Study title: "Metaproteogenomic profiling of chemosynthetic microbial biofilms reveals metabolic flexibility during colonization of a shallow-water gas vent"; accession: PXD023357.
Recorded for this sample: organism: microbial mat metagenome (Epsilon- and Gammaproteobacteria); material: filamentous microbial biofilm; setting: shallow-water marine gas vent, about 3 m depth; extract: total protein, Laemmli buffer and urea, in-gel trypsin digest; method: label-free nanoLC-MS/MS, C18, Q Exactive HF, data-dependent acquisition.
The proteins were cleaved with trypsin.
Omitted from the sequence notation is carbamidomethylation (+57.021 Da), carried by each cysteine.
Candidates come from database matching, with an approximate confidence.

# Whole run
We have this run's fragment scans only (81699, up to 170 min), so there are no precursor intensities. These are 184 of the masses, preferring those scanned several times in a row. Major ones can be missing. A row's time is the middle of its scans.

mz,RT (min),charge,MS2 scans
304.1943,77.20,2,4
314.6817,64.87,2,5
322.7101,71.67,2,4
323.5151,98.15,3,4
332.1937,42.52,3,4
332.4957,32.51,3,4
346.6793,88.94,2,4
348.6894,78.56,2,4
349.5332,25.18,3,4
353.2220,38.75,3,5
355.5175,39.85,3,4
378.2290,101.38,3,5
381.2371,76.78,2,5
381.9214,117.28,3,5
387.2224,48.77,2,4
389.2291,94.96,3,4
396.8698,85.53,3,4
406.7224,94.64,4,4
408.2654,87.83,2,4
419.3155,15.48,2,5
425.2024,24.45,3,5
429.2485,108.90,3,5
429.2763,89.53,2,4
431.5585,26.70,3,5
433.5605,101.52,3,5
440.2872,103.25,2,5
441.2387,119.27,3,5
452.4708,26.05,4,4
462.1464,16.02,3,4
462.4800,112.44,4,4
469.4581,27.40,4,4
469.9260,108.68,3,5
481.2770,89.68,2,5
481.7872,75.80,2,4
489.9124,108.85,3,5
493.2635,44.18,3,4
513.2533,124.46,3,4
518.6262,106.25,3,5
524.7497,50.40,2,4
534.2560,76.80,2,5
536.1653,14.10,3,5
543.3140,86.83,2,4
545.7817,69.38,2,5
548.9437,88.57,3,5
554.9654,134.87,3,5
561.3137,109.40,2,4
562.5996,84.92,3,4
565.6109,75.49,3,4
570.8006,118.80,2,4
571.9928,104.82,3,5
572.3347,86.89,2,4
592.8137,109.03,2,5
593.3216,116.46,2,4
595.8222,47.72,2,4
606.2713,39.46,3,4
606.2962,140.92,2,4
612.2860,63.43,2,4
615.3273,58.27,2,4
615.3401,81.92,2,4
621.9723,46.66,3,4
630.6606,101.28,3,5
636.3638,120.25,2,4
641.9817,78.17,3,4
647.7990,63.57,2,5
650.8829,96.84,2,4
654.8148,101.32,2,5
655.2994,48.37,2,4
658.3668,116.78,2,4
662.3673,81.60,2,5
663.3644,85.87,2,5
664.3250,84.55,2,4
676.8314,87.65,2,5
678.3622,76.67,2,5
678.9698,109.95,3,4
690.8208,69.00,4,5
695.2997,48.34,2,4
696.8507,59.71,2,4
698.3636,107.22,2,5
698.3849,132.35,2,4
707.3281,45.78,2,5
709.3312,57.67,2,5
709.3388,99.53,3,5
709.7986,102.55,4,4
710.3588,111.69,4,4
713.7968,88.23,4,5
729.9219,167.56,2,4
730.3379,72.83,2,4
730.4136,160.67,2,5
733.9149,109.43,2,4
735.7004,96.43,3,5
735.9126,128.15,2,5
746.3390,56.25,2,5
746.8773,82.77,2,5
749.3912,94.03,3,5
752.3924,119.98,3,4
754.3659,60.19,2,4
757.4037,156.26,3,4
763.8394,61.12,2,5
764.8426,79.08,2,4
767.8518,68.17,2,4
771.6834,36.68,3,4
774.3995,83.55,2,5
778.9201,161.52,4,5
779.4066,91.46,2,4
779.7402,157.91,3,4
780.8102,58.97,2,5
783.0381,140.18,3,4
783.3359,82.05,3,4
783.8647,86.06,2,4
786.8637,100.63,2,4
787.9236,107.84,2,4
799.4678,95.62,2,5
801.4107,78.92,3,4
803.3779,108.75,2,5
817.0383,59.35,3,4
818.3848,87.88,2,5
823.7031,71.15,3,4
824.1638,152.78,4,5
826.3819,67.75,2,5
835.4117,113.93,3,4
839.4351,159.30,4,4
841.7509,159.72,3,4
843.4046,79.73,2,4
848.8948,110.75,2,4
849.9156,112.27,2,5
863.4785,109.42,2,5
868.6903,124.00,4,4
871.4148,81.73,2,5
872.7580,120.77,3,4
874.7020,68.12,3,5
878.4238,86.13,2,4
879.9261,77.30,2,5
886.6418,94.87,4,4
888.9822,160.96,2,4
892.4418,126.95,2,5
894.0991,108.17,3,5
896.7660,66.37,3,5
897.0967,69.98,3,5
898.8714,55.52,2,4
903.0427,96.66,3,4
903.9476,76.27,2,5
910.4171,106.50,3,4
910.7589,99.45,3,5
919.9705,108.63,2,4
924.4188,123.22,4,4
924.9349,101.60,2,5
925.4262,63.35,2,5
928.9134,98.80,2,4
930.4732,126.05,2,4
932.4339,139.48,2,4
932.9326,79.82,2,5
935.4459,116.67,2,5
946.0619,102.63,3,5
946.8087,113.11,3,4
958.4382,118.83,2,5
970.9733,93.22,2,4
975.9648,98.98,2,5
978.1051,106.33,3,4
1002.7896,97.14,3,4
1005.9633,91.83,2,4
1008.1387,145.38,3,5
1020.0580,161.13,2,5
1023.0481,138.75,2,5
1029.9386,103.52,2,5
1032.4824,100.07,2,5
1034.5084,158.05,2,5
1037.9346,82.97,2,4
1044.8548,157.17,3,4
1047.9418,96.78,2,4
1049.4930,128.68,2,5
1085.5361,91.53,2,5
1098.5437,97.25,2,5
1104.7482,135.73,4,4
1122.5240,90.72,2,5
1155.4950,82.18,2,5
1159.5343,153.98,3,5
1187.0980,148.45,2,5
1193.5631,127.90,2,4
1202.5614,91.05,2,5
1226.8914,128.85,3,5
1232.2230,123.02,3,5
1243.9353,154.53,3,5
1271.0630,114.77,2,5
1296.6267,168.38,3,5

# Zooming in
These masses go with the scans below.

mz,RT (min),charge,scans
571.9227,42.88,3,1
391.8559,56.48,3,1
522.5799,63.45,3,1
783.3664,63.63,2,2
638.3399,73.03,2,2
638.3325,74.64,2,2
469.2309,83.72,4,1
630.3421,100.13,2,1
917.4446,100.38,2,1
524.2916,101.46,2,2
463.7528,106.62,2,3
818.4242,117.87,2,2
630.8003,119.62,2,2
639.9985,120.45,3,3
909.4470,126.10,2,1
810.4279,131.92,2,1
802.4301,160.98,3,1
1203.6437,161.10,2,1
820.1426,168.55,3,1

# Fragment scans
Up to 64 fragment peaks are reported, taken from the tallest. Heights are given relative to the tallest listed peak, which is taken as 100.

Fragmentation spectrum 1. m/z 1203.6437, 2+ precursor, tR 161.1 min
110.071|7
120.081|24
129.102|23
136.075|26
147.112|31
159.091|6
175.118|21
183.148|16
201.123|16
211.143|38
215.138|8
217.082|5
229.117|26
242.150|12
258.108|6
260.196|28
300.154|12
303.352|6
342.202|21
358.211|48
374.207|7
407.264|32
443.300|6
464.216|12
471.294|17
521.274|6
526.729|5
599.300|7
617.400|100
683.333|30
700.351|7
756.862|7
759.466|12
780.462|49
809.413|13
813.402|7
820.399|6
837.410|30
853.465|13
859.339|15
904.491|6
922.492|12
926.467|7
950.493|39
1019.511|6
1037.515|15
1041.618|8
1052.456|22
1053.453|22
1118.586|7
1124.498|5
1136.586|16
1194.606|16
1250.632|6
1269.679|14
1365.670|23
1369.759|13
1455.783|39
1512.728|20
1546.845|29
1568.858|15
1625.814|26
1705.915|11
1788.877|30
Suggested sequence: DLLQETHLSVNDFIYPLFIK selected as M+1
Assignment confidence: 0.99
Lower-ranked matches: n/a
Peak annotations:
  147.112 y1
  260.196 y2
  407.264 y3
  617.400 y5
  780.462 y6
  1269.679 y10
  1455.783 y12
  1568.858 y13
  1705.915 y14
  853.465 y14++
  229.117 b2
  342.202 b3
  599.300 b5
  700.351 b6
  837.410 b7
  950.493 b8
  1037.515 b9
  1136.586 b10
  1250.632 b11
  1365.670 b12
  683.333 b12++
  1512.728 b13
  756.862 b13++
  1625.814 b14
  813.402 b14++
  1788.877 b15
  129.102 y1-H2O
  1019.511 b9-H2O
  1118.586 b10-H2O
  201.123 a2
  809.413 a7
  922.492 a8
  183.148 PL-CO internal
  211.143 PL internal
  242.150 LQ internal
  258.108 QE internal
  358.211 PLF internal
  374.207 IYP internal
  471.294 PLFI internal
  521.274 FIYP internal
  110.071 imm. H
  120.081 imm. F
  136.075 imm. Y

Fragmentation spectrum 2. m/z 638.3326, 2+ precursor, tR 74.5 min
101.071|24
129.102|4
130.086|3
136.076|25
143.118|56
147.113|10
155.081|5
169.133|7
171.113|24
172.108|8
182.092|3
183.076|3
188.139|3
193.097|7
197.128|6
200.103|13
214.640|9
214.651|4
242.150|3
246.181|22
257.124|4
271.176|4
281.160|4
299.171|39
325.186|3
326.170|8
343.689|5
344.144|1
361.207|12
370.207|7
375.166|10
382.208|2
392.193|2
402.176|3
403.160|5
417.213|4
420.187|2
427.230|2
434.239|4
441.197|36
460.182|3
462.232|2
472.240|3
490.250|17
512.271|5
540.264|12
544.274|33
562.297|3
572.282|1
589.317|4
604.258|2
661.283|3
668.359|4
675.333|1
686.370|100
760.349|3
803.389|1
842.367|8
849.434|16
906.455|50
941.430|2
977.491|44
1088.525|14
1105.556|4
Suggested sequence: GIQAGYPVEDVK
Assignment confidence: 0.99
Lower-ranked matches: n/a
Peak annotations:
  147.113 y1
  246.181 y2
  361.207 y3
  490.250 y4
  589.317 y5
  686.370 y6
  343.689 y6++
  849.434 y7
  906.455 y8
  977.491 y9
  1105.556 y10
  171.113 b2
  299.171 b3
  370.207 b4
  427.230 b5
  129.102 y1-H2O
  130.086 y1-NH3
  472.240 y4-H2O
  668.359 y6-H2O
  1088.525 y10-NH3
  544.274 y10-H2O++
  281.160 b3-H2O
  572.282 b6-H2O
  143.118 a2
  271.176 a3
  169.133 PV-CO internal
  172.108 QA-CO internal
  197.128 PV internal
  200.103 QA internal
  242.150 IQ internal
  257.124 QAG internal
  326.170 PVE internal
  344.144 VED internal
  417.213 GYPV internal
  420.187 QAGY internal
  441.197 PVED internal
  540.264 PVEDV internal
  101.071 imm. Q
  136.076 imm. Y

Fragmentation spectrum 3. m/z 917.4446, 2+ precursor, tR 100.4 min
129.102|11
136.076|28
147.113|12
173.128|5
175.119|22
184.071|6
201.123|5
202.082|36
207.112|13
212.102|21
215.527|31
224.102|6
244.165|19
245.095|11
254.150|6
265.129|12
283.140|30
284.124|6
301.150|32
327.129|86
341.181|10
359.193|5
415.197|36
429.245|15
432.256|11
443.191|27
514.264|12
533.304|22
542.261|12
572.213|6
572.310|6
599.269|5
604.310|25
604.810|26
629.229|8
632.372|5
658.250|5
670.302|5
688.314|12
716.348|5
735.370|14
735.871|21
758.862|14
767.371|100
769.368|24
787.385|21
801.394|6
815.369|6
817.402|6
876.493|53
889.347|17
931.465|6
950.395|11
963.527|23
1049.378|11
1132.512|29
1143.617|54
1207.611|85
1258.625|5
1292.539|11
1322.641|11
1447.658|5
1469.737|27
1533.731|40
Suggested sequence: NSVPNDPM(+15.99)SPFVTSGIR
Assignment confidence: 0.99
Lower-ranked matches: n/a
Peak annotations:
  175.119 y1
  432.256 y4
  533.304 y5
  632.372 y6
  876.493 y8
  963.527 y9
  1207.611 y11
  604.310 y11++
  1322.641 y12
  1533.731 y14
  767.371 y14++
  202.082 b2
  301.150 b3
  1143.617 y11-CH4SO
  572.310 y11-CH4SO++
  1469.737 y14-CH4SO
  735.370 y14-CH4SO++
  758.862 y14-NH3++
  184.071 b2-H2O
  283.140 b3-H2O
  284.124 b3-NH3
  173.128 VT-CO internal
  201.123 VT internal
  212.102 PN internal
  245.095 PM(+15.99) internal
  327.129 PND internal
  359.193 TSGI internal
  658.250 PNDPM(+15.99)S internal
  604.810 y11++ isotope
  735.871 y14-CH4SO++ isotope

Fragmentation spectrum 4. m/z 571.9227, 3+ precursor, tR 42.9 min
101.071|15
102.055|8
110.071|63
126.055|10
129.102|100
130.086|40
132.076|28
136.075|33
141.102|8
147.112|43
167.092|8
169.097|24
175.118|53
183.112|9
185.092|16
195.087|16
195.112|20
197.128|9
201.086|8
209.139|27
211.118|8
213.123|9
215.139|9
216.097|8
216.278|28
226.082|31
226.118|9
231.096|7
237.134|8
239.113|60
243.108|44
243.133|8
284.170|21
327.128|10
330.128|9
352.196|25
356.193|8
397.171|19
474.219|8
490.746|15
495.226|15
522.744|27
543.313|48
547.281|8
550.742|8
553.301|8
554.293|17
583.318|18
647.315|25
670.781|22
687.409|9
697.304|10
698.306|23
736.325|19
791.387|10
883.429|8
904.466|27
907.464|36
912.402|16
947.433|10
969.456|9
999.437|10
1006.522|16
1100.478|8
Suggested sequence: NQIEETSSDYDREK
Assignment confidence: 0.99
Lower-ranked matches: n/a
Peak annotations:
  147.112 y1
  547.281 y4
  912.402 y7
  999.437 y8
  1100.478 y9
  550.742 y9++
  736.325 y12++
  243.108 b2
  356.193 b3
  129.102 y1-H2O
  130.086 y1-NH3
  670.781 y11-H2O++
  226.082 b2-NH3
  697.304 b6-H2O
  698.306 b6-NH3
  101.071 imm. Q
  102.055 imm. E
  136.075 imm. Y

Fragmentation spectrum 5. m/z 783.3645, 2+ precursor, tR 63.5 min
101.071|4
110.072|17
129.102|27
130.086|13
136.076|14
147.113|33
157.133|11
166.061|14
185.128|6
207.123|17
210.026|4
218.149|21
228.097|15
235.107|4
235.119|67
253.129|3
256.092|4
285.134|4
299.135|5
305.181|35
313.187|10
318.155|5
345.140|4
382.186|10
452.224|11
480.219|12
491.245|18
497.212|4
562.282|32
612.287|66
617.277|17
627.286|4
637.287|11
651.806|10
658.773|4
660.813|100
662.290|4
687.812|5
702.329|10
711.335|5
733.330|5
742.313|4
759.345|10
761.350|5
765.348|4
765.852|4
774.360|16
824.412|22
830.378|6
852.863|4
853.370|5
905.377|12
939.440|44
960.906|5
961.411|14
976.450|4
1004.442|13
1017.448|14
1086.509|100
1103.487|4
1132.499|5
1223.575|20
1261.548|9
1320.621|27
Suggested sequence: GSTPHFDYVAGESAK
Assignment confidence: 0.99
Lower-ranked matches: n/a
Peak annotations:
  147.113 y1
  218.149 y2
  305.181 y3
  491.245 y5
  562.282 y6
  824.412 y8
  939.440 y9
  1086.509 y10
  1223.575 y11
  612.287 y11++
  1320.621 y12
  660.813 y12++
  711.335 y13++
  480.219 b5
  627.286 b6
  742.313 b7
  905.377 b8
  1004.442 b9
  1132.499 b11
  1261.548 b12
  129.102 y1-H2O
  130.086 y1-NH3
  651.806 y12-H2O++
  702.329 y13-H2O++
  228.097 b3-H2O
  452.224 a5
  976.450 a9
  774.360 prec-H2O++
  207.123 PH-CO internal
  235.119 PH internal
  285.134 HF internal
  345.140 AGES internal
  382.186 PHF internal
  497.212 PHFD internal
  759.345 PHFDYV internal
  110.072 imm. H
  136.076 imm. Y

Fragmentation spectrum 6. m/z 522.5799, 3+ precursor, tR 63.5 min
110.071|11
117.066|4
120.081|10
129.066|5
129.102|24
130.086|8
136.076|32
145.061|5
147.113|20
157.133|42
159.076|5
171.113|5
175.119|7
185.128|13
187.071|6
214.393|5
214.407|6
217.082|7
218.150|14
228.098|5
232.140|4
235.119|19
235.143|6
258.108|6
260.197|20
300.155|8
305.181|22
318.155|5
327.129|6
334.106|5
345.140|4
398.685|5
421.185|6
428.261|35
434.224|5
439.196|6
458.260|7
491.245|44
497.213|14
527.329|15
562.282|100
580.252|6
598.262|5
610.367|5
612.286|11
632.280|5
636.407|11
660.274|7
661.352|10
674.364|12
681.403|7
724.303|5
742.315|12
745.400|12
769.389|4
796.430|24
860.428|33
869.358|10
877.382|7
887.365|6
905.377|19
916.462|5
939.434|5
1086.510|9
The same neutral mass as scan 5, at another charge and at about the same time. Shared peaks include that scan's y1, y2, y3, y5, y6, y9, y10 and y11++.
Suggested sequence: GSTPHFDYVAGESAK
Assignment confidence: 0.99
Lower-ranked matches: n/a
Peak annotations:
  147.113 y1
  218.150 y2
  305.181 y3
  434.224 y4
  491.245 y5
  562.282 y6
  661.352 y7
  939.434 y9
  1086.510 y10
  612.286 y11++
  145.061 b2
  742.315 b7
  905.377 b8
  129.102 y1-H2O
  130.086 y1-NH3
  228.098 b3-H2O
  724.303 b7-H2O
  887.365 b8-H2O
  117.066 a2
  877.382 a8
  129.066 AG internal
  159.076 SA internal
  171.113 VA internal
  187.071 GE internal
  217.082 ES internal
  235.119 PH internal
  258.108 AGE internal
  345.140 AGES internal
  497.213 PHFD internal
  660.274 PHFDY internal
  110.071 imm. H
  120.081 imm. F
  136.076 imm. Y

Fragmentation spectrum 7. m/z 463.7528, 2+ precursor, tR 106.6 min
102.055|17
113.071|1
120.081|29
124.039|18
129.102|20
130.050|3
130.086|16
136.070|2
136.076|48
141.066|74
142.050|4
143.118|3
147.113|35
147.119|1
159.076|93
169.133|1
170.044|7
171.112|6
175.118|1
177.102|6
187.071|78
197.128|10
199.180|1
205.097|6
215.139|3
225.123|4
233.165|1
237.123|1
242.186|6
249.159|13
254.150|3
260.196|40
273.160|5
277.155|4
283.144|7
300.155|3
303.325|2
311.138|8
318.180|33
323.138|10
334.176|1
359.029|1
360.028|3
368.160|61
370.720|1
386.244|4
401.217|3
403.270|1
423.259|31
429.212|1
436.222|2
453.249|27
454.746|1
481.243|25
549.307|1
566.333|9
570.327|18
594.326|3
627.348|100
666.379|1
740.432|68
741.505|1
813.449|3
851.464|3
Suggested sequence: GELGFYIK
Assignment confidence: 0.95
Lower-ranked matches: n/a
Peak annotations:
  147.113 y1
  260.196 y2
  423.259 y3
  570.327 y4
  627.348 y5
  740.432 y6
  370.720 y6++
  187.071 b2
  300.155 b3
  129.102 y1-H2O
  130.086 y1-NH3
  242.186 y2-H2O
  277.155 y4-NH3++
  851.464 y7-H2O
  159.076 a2
  454.746 prec-H2O++
  143.118 LG-CO internal
  171.112 LG internal
  177.102 GF-CO internal
  205.097 GF internal
  283.144 FY-CO internal
  311.138 FY internal
  318.180 LGF internal
  368.160 GFY internal
  481.243 LGFY internal
  102.055 imm. E
  120.081 imm. F
  136.076 imm. Y

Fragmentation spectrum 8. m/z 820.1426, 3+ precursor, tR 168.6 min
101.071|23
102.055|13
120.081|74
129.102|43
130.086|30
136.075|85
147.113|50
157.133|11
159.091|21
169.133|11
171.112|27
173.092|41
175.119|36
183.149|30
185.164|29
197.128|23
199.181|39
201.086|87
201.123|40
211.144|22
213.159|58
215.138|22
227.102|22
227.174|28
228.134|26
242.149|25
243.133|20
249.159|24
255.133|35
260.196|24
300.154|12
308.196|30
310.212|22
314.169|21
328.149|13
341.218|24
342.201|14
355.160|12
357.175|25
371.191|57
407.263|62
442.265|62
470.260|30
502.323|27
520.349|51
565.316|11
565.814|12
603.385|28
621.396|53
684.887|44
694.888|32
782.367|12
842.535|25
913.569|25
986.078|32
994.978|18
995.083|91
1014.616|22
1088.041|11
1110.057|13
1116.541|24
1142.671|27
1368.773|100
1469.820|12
Suggested sequence: no confident match

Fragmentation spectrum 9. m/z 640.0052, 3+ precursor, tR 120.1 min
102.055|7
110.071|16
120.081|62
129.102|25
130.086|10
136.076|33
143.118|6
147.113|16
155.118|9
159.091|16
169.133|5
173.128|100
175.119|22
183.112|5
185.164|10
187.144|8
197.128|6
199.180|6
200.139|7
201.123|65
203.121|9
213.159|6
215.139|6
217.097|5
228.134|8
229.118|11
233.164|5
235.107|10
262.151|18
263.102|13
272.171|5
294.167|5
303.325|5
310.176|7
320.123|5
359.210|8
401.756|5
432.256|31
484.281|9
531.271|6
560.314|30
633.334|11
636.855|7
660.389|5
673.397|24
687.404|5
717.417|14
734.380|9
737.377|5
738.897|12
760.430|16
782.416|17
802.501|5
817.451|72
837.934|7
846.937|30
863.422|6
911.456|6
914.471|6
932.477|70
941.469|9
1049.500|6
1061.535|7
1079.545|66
Suggested sequence: HRPVGLGIM(+15.99)GFQDALYK
Assignment confidence: 0.90
Lower-ranked matches: n/a
Peak annotations:
  147.113 y1
  310.176 y2
  737.377 y6
  941.469 y8
  294.167 b2
  660.389 b6
  717.417 b7
  359.210 b7++
  129.102 y1-H2O
  130.086 y1-NH3
  110.071 imm. H
  120.081 imm. F
  136.076 imm. Y

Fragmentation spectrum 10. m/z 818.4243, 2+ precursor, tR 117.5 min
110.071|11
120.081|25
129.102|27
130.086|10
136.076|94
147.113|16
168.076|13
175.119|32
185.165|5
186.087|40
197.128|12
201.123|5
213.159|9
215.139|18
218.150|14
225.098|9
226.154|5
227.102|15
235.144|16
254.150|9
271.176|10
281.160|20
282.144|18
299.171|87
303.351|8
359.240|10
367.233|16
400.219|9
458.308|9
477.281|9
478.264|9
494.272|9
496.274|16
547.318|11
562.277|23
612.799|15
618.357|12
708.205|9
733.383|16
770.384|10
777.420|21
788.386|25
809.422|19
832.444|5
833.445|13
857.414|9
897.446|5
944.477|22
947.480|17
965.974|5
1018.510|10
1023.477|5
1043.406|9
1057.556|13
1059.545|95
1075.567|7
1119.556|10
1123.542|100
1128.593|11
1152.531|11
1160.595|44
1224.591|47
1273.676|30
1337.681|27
Suggested sequence: QGIITPEM(+15.99)EYVAIR
Assignment confidence: 0.99
Lower-ranked matches: n/a
Peak annotations:
  175.119 y1
  359.240 y3
  458.308 y4
  897.446 y7
  1123.542 y9
  562.277 y9++
  1224.591 y10
  612.799 y10++
  1337.681 y11
  186.087 b2
  299.171 b3
  733.383 y6-NH3
  833.445 y7-CH4SO
  1059.545 y9-CH4SO
  1160.595 y10-CH4SO
  1273.676 y11-CH4SO
  168.076 b2-H2O
  281.160 b3-H2O
  282.144 b3-NH3
  496.274 b5-NH3
  271.176 a3
  809.422 prec-H2O++
  197.128 IT-H2O internal
  215.139 IT internal
  227.102 PE internal
  136.076 imm. Y

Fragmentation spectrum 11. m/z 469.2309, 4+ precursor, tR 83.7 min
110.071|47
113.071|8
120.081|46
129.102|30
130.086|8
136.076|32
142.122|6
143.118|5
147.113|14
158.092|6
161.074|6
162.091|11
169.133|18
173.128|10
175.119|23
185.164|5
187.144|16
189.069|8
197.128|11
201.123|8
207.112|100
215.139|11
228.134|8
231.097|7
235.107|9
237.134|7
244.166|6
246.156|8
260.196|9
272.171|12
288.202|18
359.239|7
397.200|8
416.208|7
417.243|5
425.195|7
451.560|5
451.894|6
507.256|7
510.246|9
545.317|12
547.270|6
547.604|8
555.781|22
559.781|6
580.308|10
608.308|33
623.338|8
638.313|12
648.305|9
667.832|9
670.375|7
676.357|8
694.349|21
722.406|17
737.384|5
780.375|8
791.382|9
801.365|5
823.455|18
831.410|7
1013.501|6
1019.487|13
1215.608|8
Suggested sequence: SFGMVHPVSTHNYELR
Assignment confidence: 0.99
Lower-ranked matches: n/a
Peak annotations:
  175.119 y1
  288.202 y2
  417.243 y3
  580.308 y4
  694.349 y5
  831.410 y6
  416.208 y6++
  1019.487 y8
  510.246 y8++
  559.781 y9++
  1215.608 y10
  608.308 y10++
  451.560 y11+++
  547.270 y14+++
  235.107 b2
  158.092 y1-NH3
  667.832 y11-H2O++
  207.112 a2
  161.074 GM-CO internal
  169.133 PV-CO internal
  189.069 GM internal
  197.128 PV internal
  237.134 VH internal
  425.195 GMVH internal
  110.071 imm. H
  120.081 imm. F
  136.076 imm. Y
  451.894 y11+++ isotope
  547.604 y14+++ isotope

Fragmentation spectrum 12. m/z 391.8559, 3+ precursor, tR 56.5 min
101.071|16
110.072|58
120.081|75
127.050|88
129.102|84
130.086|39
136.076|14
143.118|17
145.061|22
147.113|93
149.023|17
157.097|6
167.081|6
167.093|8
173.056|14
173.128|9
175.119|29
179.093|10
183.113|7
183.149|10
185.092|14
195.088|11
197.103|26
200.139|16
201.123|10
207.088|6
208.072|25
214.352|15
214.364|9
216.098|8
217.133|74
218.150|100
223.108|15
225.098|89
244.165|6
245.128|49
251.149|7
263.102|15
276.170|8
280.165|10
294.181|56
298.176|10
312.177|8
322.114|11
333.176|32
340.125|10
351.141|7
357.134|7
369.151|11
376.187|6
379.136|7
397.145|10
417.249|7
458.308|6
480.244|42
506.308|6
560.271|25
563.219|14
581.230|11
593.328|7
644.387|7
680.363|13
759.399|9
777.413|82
Suggested sequence: GDSHPSIFDAK
Assignment confidence: 0.99
Lower-ranked matches: n/a
Peak annotations:
  147.113 y1
  218.150 y2
  333.176 y3
  167.093 y3++
  480.244 y4
  593.328 y5
  680.363 y6
  777.413 y7
  173.056 b2
  397.145 b4
  581.230 b6
  129.102 y1-H2O
  130.086 y1-NH3
  200.139 y2-H2O
  201.123 y2-NH3
  759.399 y7-H2O
  379.136 b4-H2O
  563.219 b6-H2O
  145.061 a2
  369.151 a4
  157.097 PS-CO internal
  167.081 PS-H2O internal
  185.092 PS internal
  197.103 SH-CO internal
  207.088 SH-H2O internal
  225.098 SH internal
  263.102 FD internal
  280.165 PSI-H2O internal
  298.176 PSI internal
  322.114 DSH-H2O internal
  340.125 DSH internal
  376.187 IFD internal
  560.271 PSIFD internal
  110.072 imm. H
  120.081 imm. F

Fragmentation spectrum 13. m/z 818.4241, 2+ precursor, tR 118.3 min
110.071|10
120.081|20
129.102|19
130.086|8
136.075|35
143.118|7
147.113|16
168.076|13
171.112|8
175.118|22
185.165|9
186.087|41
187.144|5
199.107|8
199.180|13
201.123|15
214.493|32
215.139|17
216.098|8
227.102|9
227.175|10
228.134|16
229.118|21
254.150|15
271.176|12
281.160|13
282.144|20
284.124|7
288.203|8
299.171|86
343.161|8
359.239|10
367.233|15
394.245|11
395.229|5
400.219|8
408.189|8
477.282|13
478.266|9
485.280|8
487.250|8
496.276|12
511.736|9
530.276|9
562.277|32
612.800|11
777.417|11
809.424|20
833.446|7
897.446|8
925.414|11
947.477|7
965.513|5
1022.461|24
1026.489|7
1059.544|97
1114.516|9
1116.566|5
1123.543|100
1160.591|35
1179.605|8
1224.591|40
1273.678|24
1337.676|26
The same precursor as scan 10. The peaks in common include scan 10's y1, y3, y7, y9, y9++, y10, y10++ and y11.
Suggested sequence: QGIITPEM(+15.99)EYVAIR
Assignment confidence: 0.99
Lower-ranked matches: n/a
Peak annotations:
  175.118 y1
  288.203 y2
  359.239 y3
  897.446 y7
  1026.489 y8
  1123.543 y9
  562.277 y9++
  1224.591 y10
  612.800 y10++
  1337.676 y11
  186.087 b2
  299.171 b3
  833.446 y7-CH4SO
  1059.544 y9-CH4SO
  530.276 y9-CH4SO++
  1160.591 y10-CH4SO
  1273.678 y11-CH4SO
  168.076 b2-H2O
  281.160 b3-H2O
  282.144 b3-NH3
  394.245 b4-H2O
  395.229 b4-NH3
  496.276 b5-NH3
  271.176 a3
  809.424 prec-H2O++
  143.118 GI-CO internal
  171.112 GI internal
  187.144 IT-CO internal
  199.107 TP internal
  199.180 II-CO internal
  215.139 IT internal
  227.102 PE internal
  227.175 II internal
  136.075 imm. Y

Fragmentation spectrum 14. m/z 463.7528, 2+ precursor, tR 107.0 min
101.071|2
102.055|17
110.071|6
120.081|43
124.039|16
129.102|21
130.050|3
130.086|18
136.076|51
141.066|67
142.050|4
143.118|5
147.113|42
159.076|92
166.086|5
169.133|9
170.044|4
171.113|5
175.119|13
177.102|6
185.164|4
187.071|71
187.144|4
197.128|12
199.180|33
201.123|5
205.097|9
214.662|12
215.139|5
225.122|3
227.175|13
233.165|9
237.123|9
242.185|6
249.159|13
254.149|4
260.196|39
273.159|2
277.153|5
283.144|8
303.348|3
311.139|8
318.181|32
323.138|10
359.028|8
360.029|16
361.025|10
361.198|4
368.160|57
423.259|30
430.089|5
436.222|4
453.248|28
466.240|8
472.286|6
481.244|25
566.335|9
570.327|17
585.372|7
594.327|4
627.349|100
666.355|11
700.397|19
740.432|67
The same precursor as scan 7 and at about the same time. Shared peaks include that scan's b2, y1, y2, y3, y4, y5 and y6.
Suggested sequence: GELGFYIK
Assignment confidence: 0.95
Lower-ranked matches: n/a
Peak annotations:
  147.113 y1
  260.196 y2
  423.259 y3
  570.327 y4
  627.349 y5
  740.432 y6
  187.071 b2
  129.102 y1-H2O
  130.086 y1-NH3
  242.185 y2-H2O
  277.153 y4-NH3++
  159.076 a2
  143.118 LG-CO internal
  171.113 LG internal
  177.102 GF-CO internal
  205.097 GF internal
  283.144 FY-CO internal
  311.139 FY internal
  318.181 LGF internal
  368.160 GFY internal
  481.244 LGFY internal
  102.055 imm. E
  120.081 imm. F
  136.076 imm. Y

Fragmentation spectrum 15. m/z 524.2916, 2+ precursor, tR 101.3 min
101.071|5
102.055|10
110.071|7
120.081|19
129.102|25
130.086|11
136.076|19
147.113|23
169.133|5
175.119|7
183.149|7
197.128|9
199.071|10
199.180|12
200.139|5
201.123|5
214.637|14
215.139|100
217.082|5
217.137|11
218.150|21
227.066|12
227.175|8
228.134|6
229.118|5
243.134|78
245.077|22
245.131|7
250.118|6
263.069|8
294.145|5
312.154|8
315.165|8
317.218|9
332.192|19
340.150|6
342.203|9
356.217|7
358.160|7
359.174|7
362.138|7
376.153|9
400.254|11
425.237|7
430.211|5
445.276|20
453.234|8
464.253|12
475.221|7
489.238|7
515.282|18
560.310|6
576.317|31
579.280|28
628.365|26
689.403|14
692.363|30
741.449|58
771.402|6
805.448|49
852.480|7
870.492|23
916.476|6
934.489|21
Suggested sequence: IELLDM(+15.99)VAK
Assignment confidence: 0.99
Lower-ranked matches: n/a
Peak annotations:
  147.113 y1
  218.150 y2
  317.218 y3
  464.253 y4
  579.280 y5
  692.363 y6
  805.448 y7
  934.489 y8
  243.134 b2
  356.217 b3
  129.102 y1-H2O
  130.086 y1-NH3
  200.139 y2-H2O
  201.123 y2-NH3
  400.254 y4-CH4SO
  628.365 y6-CH4SO
  741.449 y7-CH4SO
  870.492 y8-CH4SO
  916.476 y8-H2O
  215.139 a2
  515.282 prec-H2O++
  199.180 LL-CO internal
  227.175 LL internal
  229.118 LD internal
  263.069 DM(+15.99) internal
  342.203 LLD internal
  362.138 DM(+15.99)V internal
  376.153 LDM(+15.99) internal
  475.221 LDM(+15.99)V internal
  489.238 LLDM(+15.99) internal
  102.055 imm. E

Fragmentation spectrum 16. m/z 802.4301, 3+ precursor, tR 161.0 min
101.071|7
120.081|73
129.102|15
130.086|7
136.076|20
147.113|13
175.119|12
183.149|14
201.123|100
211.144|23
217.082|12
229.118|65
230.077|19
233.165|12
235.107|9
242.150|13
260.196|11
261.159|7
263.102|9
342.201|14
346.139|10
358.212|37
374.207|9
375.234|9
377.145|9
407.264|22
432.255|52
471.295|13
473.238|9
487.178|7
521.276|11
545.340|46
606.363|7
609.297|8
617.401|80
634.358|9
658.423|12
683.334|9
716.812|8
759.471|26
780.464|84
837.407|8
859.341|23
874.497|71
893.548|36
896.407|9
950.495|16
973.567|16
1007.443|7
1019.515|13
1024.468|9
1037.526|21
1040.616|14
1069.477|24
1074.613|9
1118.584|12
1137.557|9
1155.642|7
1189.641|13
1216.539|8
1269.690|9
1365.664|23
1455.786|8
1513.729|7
Suggested sequence: DLLQETHLSVNDFIYPLFIK
Assignment confidence: 0.99
Lower-ranked matches: n/a
Peak annotations:
  147.113 y1
  260.196 y2
  407.264 y3
  617.401 y5
  780.464 y6
  893.548 y7
  1040.616 y8
  1155.642 y9
  1269.690 y10
  1455.786 y12
  229.118 b2
  342.201 b3
  837.407 b7
  950.495 b8
  1037.526 b9
  1365.664 b12
  683.334 b12++
  129.102 y1-H2O
  130.086 y1-NH3
  1019.515 b9-H2O
  1118.584 b10-H2O
  201.123 a2
  183.149 PL-CO internal
  211.144 PL internal
  230.077 ND internal
  233.165 FI-CO internal
  235.107 DF-CO internal
  242.150 LQ internal
  261.159 FI internal
  263.102 DF internal
  358.212 PLF internal
  374.207 IYP internal
  377.145 NDF internal
  471.295 PLFI internal
  521.276 FIYP internal
  101.071 imm. Q
  120.081 imm. F
  136.076 imm. Y

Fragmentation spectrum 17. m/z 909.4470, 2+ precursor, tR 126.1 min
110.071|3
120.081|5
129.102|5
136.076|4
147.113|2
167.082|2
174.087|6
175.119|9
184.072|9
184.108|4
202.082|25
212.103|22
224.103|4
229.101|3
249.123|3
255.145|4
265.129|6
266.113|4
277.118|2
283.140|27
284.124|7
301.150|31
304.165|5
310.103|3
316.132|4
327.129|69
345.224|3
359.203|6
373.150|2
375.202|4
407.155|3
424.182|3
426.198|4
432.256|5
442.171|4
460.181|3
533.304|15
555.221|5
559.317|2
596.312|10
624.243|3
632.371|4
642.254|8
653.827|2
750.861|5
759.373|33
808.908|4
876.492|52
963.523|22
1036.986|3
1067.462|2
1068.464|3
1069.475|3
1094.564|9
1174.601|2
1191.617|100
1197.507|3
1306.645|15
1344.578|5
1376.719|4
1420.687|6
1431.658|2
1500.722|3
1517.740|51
Against scan 3, this peptide measures about 16.00 Da lighter. Recurring here: scan 3's b2, b3, y1, y4, y5, y6, y8 and y9. Moved by the same mass, divided by the ion's charge: scan 3's y11 to 1191.617, y11++ to 596.312, y12 to 1306.645, y14 to 1517.740, y14++ to 759.373.
Suggested sequence: NSVPNDPMSPFVTSGIR
Assignment confidence: 0.99
Lower-ranked matches: n/a
Peak annotations:
  175.119 y1
  345.224 y3
  432.256 y4
  533.304 y5
  632.371 y6
  876.492 y8
  963.523 y9
  1094.564 y10
  1191.617 y11
  596.312 y11++
  1306.645 y12
  653.827 y12++
  1420.687 y13
  1517.740 y14
  759.373 y14++
  808.908 y15++
  202.082 b2
  301.150 b3
  1174.601 y11-NH3
  1500.722 y14-NH3
  750.861 y14-NH3++
  184.072 b2-H2O
  283.140 b3-H2O
  284.124 b3-NH3
  174.087 a2
  184.108 PN-CO internal
  212.103 PN internal
  229.101 PM internal
  316.132 PMS internal
  327.129 PND internal
  424.182 PNDP internal
  426.198 VPND internal
  555.221 PNDPM internal
  642.254 PNDPMS internal
  120.081 imm. F

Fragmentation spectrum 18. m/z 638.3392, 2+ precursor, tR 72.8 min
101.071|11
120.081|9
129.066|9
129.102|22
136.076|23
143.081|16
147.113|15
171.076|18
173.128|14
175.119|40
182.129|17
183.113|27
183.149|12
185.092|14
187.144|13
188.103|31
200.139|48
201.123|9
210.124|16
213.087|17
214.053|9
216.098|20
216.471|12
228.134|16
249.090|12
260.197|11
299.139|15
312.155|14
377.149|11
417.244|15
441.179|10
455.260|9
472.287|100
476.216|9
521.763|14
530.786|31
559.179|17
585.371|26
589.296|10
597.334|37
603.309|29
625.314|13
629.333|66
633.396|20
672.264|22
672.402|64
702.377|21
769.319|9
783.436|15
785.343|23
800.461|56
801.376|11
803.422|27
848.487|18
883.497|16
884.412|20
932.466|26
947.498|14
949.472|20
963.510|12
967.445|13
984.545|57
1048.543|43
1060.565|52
Suggested sequence: QVTM(+15.99)QSLPSIR
Assignment confidence: 0.99
Lower-ranked matches: n/a
Peak annotations:
  175.119 y1
  472.287 y4
  585.371 y5
  672.402 y6
  800.461 y7
  947.498 y8
  1048.543 y9
  228.134 b2
  476.216 b4
  455.260 y4-NH3
  783.436 y7-NH3
  883.497 y8-CH4SO
  984.545 y9-CH4SO
  210.124 b2-H2O
  312.155 b3-NH3
  884.412 b8-NH3
  101.071 a1
  200.139 a2
  629.333 prec-H2O++
  377.149 TM(+15.99)Q internal

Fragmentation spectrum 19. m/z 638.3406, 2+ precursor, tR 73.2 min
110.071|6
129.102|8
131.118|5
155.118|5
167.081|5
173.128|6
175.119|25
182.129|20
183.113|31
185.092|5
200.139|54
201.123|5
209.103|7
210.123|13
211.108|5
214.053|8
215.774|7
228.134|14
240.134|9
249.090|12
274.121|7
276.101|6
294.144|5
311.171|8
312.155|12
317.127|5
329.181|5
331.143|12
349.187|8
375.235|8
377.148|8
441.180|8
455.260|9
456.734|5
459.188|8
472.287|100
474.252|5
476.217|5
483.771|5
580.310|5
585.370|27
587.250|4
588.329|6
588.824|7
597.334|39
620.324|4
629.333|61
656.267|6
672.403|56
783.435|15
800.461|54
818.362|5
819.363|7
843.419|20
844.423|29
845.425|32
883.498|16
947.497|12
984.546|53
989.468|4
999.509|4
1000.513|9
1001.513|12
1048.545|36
Same precursor as scan 18 and at about the same time. Recurring here: that scan's b4, y1, y4, y5, y6, y7, y8 and y9.
Suggested sequence: QVTM(+15.99)QSLPSIR
Assignment confidence: 0.99
Lower-ranked matches: n/a
Peak annotations:
  175.119 y1
  375.235 y3
  472.287 y4
  585.370 y5
  672.403 y6
  800.461 y7
  947.497 y8
  474.252 y8++
  1048.545 y9
  228.134 b2
  329.181 b3
  476.217 b4
  455.260 y4-NH3
  783.435 y7-NH3
  883.498 y8-CH4SO
  984.546 y9-CH4SO
  210.123 b2-H2O
  211.108 b2-NH3
  311.171 b3-H2O
  312.155 b3-NH3
  459.188 b4-NH3
  587.250 b5-NH3
  200.139 a2
  629.333 prec-H2O++
  167.081 PS-H2O internal
  173.128 VT-CO internal
  183.113 VT-H2O internal
  185.092 PS internal
  201.123 VT internal
  249.090 TM(+15.99) internal
  276.101 M(+15.99)Q internal
  377.148 TM(+15.99)Q internal

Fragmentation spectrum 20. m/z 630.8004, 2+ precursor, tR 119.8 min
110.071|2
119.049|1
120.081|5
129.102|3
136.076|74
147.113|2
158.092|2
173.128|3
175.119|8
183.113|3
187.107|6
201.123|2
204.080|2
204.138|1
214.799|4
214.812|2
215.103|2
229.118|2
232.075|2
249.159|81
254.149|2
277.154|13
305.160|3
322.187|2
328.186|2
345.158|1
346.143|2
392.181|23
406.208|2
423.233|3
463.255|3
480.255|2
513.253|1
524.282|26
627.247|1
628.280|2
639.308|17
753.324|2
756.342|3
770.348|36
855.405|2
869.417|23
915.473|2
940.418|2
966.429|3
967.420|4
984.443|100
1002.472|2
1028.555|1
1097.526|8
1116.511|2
Suggested sequence: YIDVMDTTFR
Assignment confidence: 0.99
Lower-ranked matches: n/a
Peak annotations:
  175.119 y1
  322.187 y2
  423.233 y3
  524.282 y4
  639.308 y5
  770.348 y6
  869.417 y7
  984.443 y8
  1097.526 y9
  277.154 b2
  392.181 b3
  158.092 y1-NH3
  305.160 y2-NH3
  406.208 y3-NH3
  753.324 y6-NH3
  966.429 y8-H2O
  967.420 y8-NH3
  249.159 a2
  187.107 DV-CO internal
  201.123 ID-CO internal
  215.103 DV internal
  229.118 ID internal
  328.186 IDV internal
  346.143 DVM internal
  120.081 imm. F
  136.076 imm. Y

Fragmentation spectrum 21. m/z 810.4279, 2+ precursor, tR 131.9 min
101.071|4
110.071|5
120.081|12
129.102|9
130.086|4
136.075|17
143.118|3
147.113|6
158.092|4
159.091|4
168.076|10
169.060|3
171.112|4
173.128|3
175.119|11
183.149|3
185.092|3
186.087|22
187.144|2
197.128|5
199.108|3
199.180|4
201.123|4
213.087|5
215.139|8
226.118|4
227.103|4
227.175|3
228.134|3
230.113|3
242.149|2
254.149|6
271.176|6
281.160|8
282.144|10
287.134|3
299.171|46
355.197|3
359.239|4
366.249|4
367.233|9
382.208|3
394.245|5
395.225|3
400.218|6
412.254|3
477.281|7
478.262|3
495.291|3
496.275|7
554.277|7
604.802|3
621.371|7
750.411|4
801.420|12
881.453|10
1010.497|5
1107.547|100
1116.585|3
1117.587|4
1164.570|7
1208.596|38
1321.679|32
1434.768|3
Relative to scan 13, this peptide measures about 15.99 Da lighter. Recurring here: that scan's b2, b3, y1 and y3. Moved by the same mass, divided by the ion's charge: that scan's y7 to 881.453, y8 to 1010.497, y9 to 1107.547, y9++ to 554.277, y10 to 1208.596.
Suggested sequence: QGIITPEMEYVAIR
Assignment confidence: 0.99
Lower-ranked matches: n/a
Peak annotations:
  175.119 y1
  359.239 y3
  621.371 y5
  750.411 y6
  881.453 y7
  1010.497 y8
  1107.547 y9
  554.277 y9++
  1208.596 y10
  604.802 y10++
  1321.679 y11
  1434.768 y12
  186.087 b2
  299.171 b3
  412.254 b4
  168.076 b2-H2O
  169.060 b2-NH3
  281.160 b3-H2O
  282.144 b3-NH3
  394.245 b4-H2O
  395.225 b4-NH3
  495.291 b5-H2O
  496.275 b5-NH3
  101.071 a1
  158.092 a2
  271.176 a3
  801.420 prec-H2O++
  143.118 GI-CO internal
  171.112 GI internal
  187.144 IT-CO internal
  197.128 IT-H2O internal
  199.108 TP internal
  199.180 II-CO internal
  215.139 IT internal
  227.103 PE internal
  227.175 II internal
  136.075 imm. Y

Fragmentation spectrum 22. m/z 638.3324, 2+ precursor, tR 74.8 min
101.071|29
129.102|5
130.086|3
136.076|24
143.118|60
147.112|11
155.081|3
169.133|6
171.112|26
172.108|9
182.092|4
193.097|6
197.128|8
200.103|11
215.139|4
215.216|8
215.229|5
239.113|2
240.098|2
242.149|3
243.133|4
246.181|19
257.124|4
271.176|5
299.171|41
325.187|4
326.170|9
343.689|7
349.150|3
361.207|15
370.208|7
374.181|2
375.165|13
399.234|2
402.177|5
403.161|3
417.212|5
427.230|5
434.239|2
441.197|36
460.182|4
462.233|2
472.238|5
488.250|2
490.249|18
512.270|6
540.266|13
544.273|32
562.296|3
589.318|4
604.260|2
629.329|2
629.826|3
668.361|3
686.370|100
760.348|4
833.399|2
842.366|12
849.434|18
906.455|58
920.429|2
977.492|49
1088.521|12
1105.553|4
The same precursor as scan 2 and at about the same time. Shared peaks include that scan's y4, y5, y6, y6++, y7, y8, y9 and y10.
Suggested sequence: GIQAGYPVEDVK
Assignment confidence: 0.99
Lower-ranked matches: n/a
Peak annotations:
  147.112 y1
  246.181 y2
  361.207 y3
  490.249 y4
  589.318 y5
  686.370 y6
  343.689 y6++
  849.434 y7
  906.455 y8
  977.492 y9
  1105.553 y10
  171.112 b2
  299.171 b3
  370.208 b4
  427.230 b5
  129.102 y1-H2O
  130.086 y1-NH3
  472.238 y4-H2O
  668.361 y6-H2O
  1088.521 y10-NH3
  544.273 y10-H2O++
  143.118 a2
  271.176 a3
  399.234 a5
  629.329 prec-H2O++
  169.133 PV-CO internal
  172.108 QA-CO internal
  197.128 PV internal
  200.103 QA internal
  242.149 IQ internal
  257.124 QAG internal
  326.170 PVE internal
  417.212 GYPV internal
  441.197 PVED internal
  540.266 PVEDV internal
  101.071 imm. Q
  136.076 imm. Y

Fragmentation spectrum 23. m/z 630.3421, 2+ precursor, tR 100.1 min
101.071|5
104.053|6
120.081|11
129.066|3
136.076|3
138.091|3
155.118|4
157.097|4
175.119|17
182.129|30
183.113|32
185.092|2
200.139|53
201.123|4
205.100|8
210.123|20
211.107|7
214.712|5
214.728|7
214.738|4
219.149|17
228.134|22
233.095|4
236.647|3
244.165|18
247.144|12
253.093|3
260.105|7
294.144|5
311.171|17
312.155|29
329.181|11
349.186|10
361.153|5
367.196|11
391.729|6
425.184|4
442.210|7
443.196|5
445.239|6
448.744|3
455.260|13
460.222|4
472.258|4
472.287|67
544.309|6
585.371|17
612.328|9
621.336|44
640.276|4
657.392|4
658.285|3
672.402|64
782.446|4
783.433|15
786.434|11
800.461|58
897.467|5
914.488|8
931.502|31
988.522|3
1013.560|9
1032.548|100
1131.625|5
Against scan 18, this peptide measures about 15.99 Da lighter. Shared peaks include that scan's b2, y1, y4, y5, y6 and y7. Moved by the same mass: scan 18's b4 to 460.222, y8 to 931.502, y9 to 1032.548.
Suggested sequence: QVTMQSLPSIR
Assignment confidence: 0.99
Lower-ranked matches: n/a
Peak annotations:
  175.119 y1
  472.287 y4
  585.371 y5
  672.402 y6
  800.461 y7
  931.502 y8
  1032.548 y9
  1131.625 y10
  228.134 b2
  329.181 b3
  460.222 b4
  455.260 y4-NH3
  782.446 y7-H2O
  783.433 y7-NH3
  391.729 y7-H2O++
  210.123 b2-H2O
  211.107 b2-NH3
  311.171 b3-H2O
  312.155 b3-NH3
  442.210 b4-H2O
  443.196 b4-NH3
  658.285 b6-NH3
  101.071 a1
  200.139 a2
  621.336 prec-H2O++
  157.097 PS-CO internal
  183.113 VT-H2O internal
  185.092 PS internal
  201.123 VT internal
  205.100 TM-CO internal
  233.095 TM internal
  260.105 MQ internal
  361.153 TMQ internal
  104.053 imm. M

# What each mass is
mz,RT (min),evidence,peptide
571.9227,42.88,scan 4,NQIEETSSDYDREK
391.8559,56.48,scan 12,GDSHPSIFDAK
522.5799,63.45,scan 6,GSTPHFDYVAGESAK
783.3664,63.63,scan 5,GSTPHFDYVAGESAK
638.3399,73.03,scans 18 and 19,QVTM(+15.99)QSLPSIR
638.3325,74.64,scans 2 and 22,GIQAGYPVEDVK
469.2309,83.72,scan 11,SFGMVHPVSTHNYELR
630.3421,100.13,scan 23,QVTMQSLPSIR
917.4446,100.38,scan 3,NSVPNDPM(+15.99)SPFVTSGIR
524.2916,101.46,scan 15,IELLDM(+15.99)VAK
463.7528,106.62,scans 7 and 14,GELGFYIK
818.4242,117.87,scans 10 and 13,QGIITPEM(+15.99)EYVAIR
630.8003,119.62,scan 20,YIDVMDTTFR
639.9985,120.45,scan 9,HRPVGLGIM(+15.99)GFQDALYK
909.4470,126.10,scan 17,NSVPNDPMSPFVTSGIR
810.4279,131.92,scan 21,QGIITPEMEYVAIR
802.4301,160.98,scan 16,DLLQETHLSVNDFIYPLFIK
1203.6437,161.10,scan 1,DLLQETHLSVNDFIYPLFIK selected as M+1
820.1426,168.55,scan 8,not assigned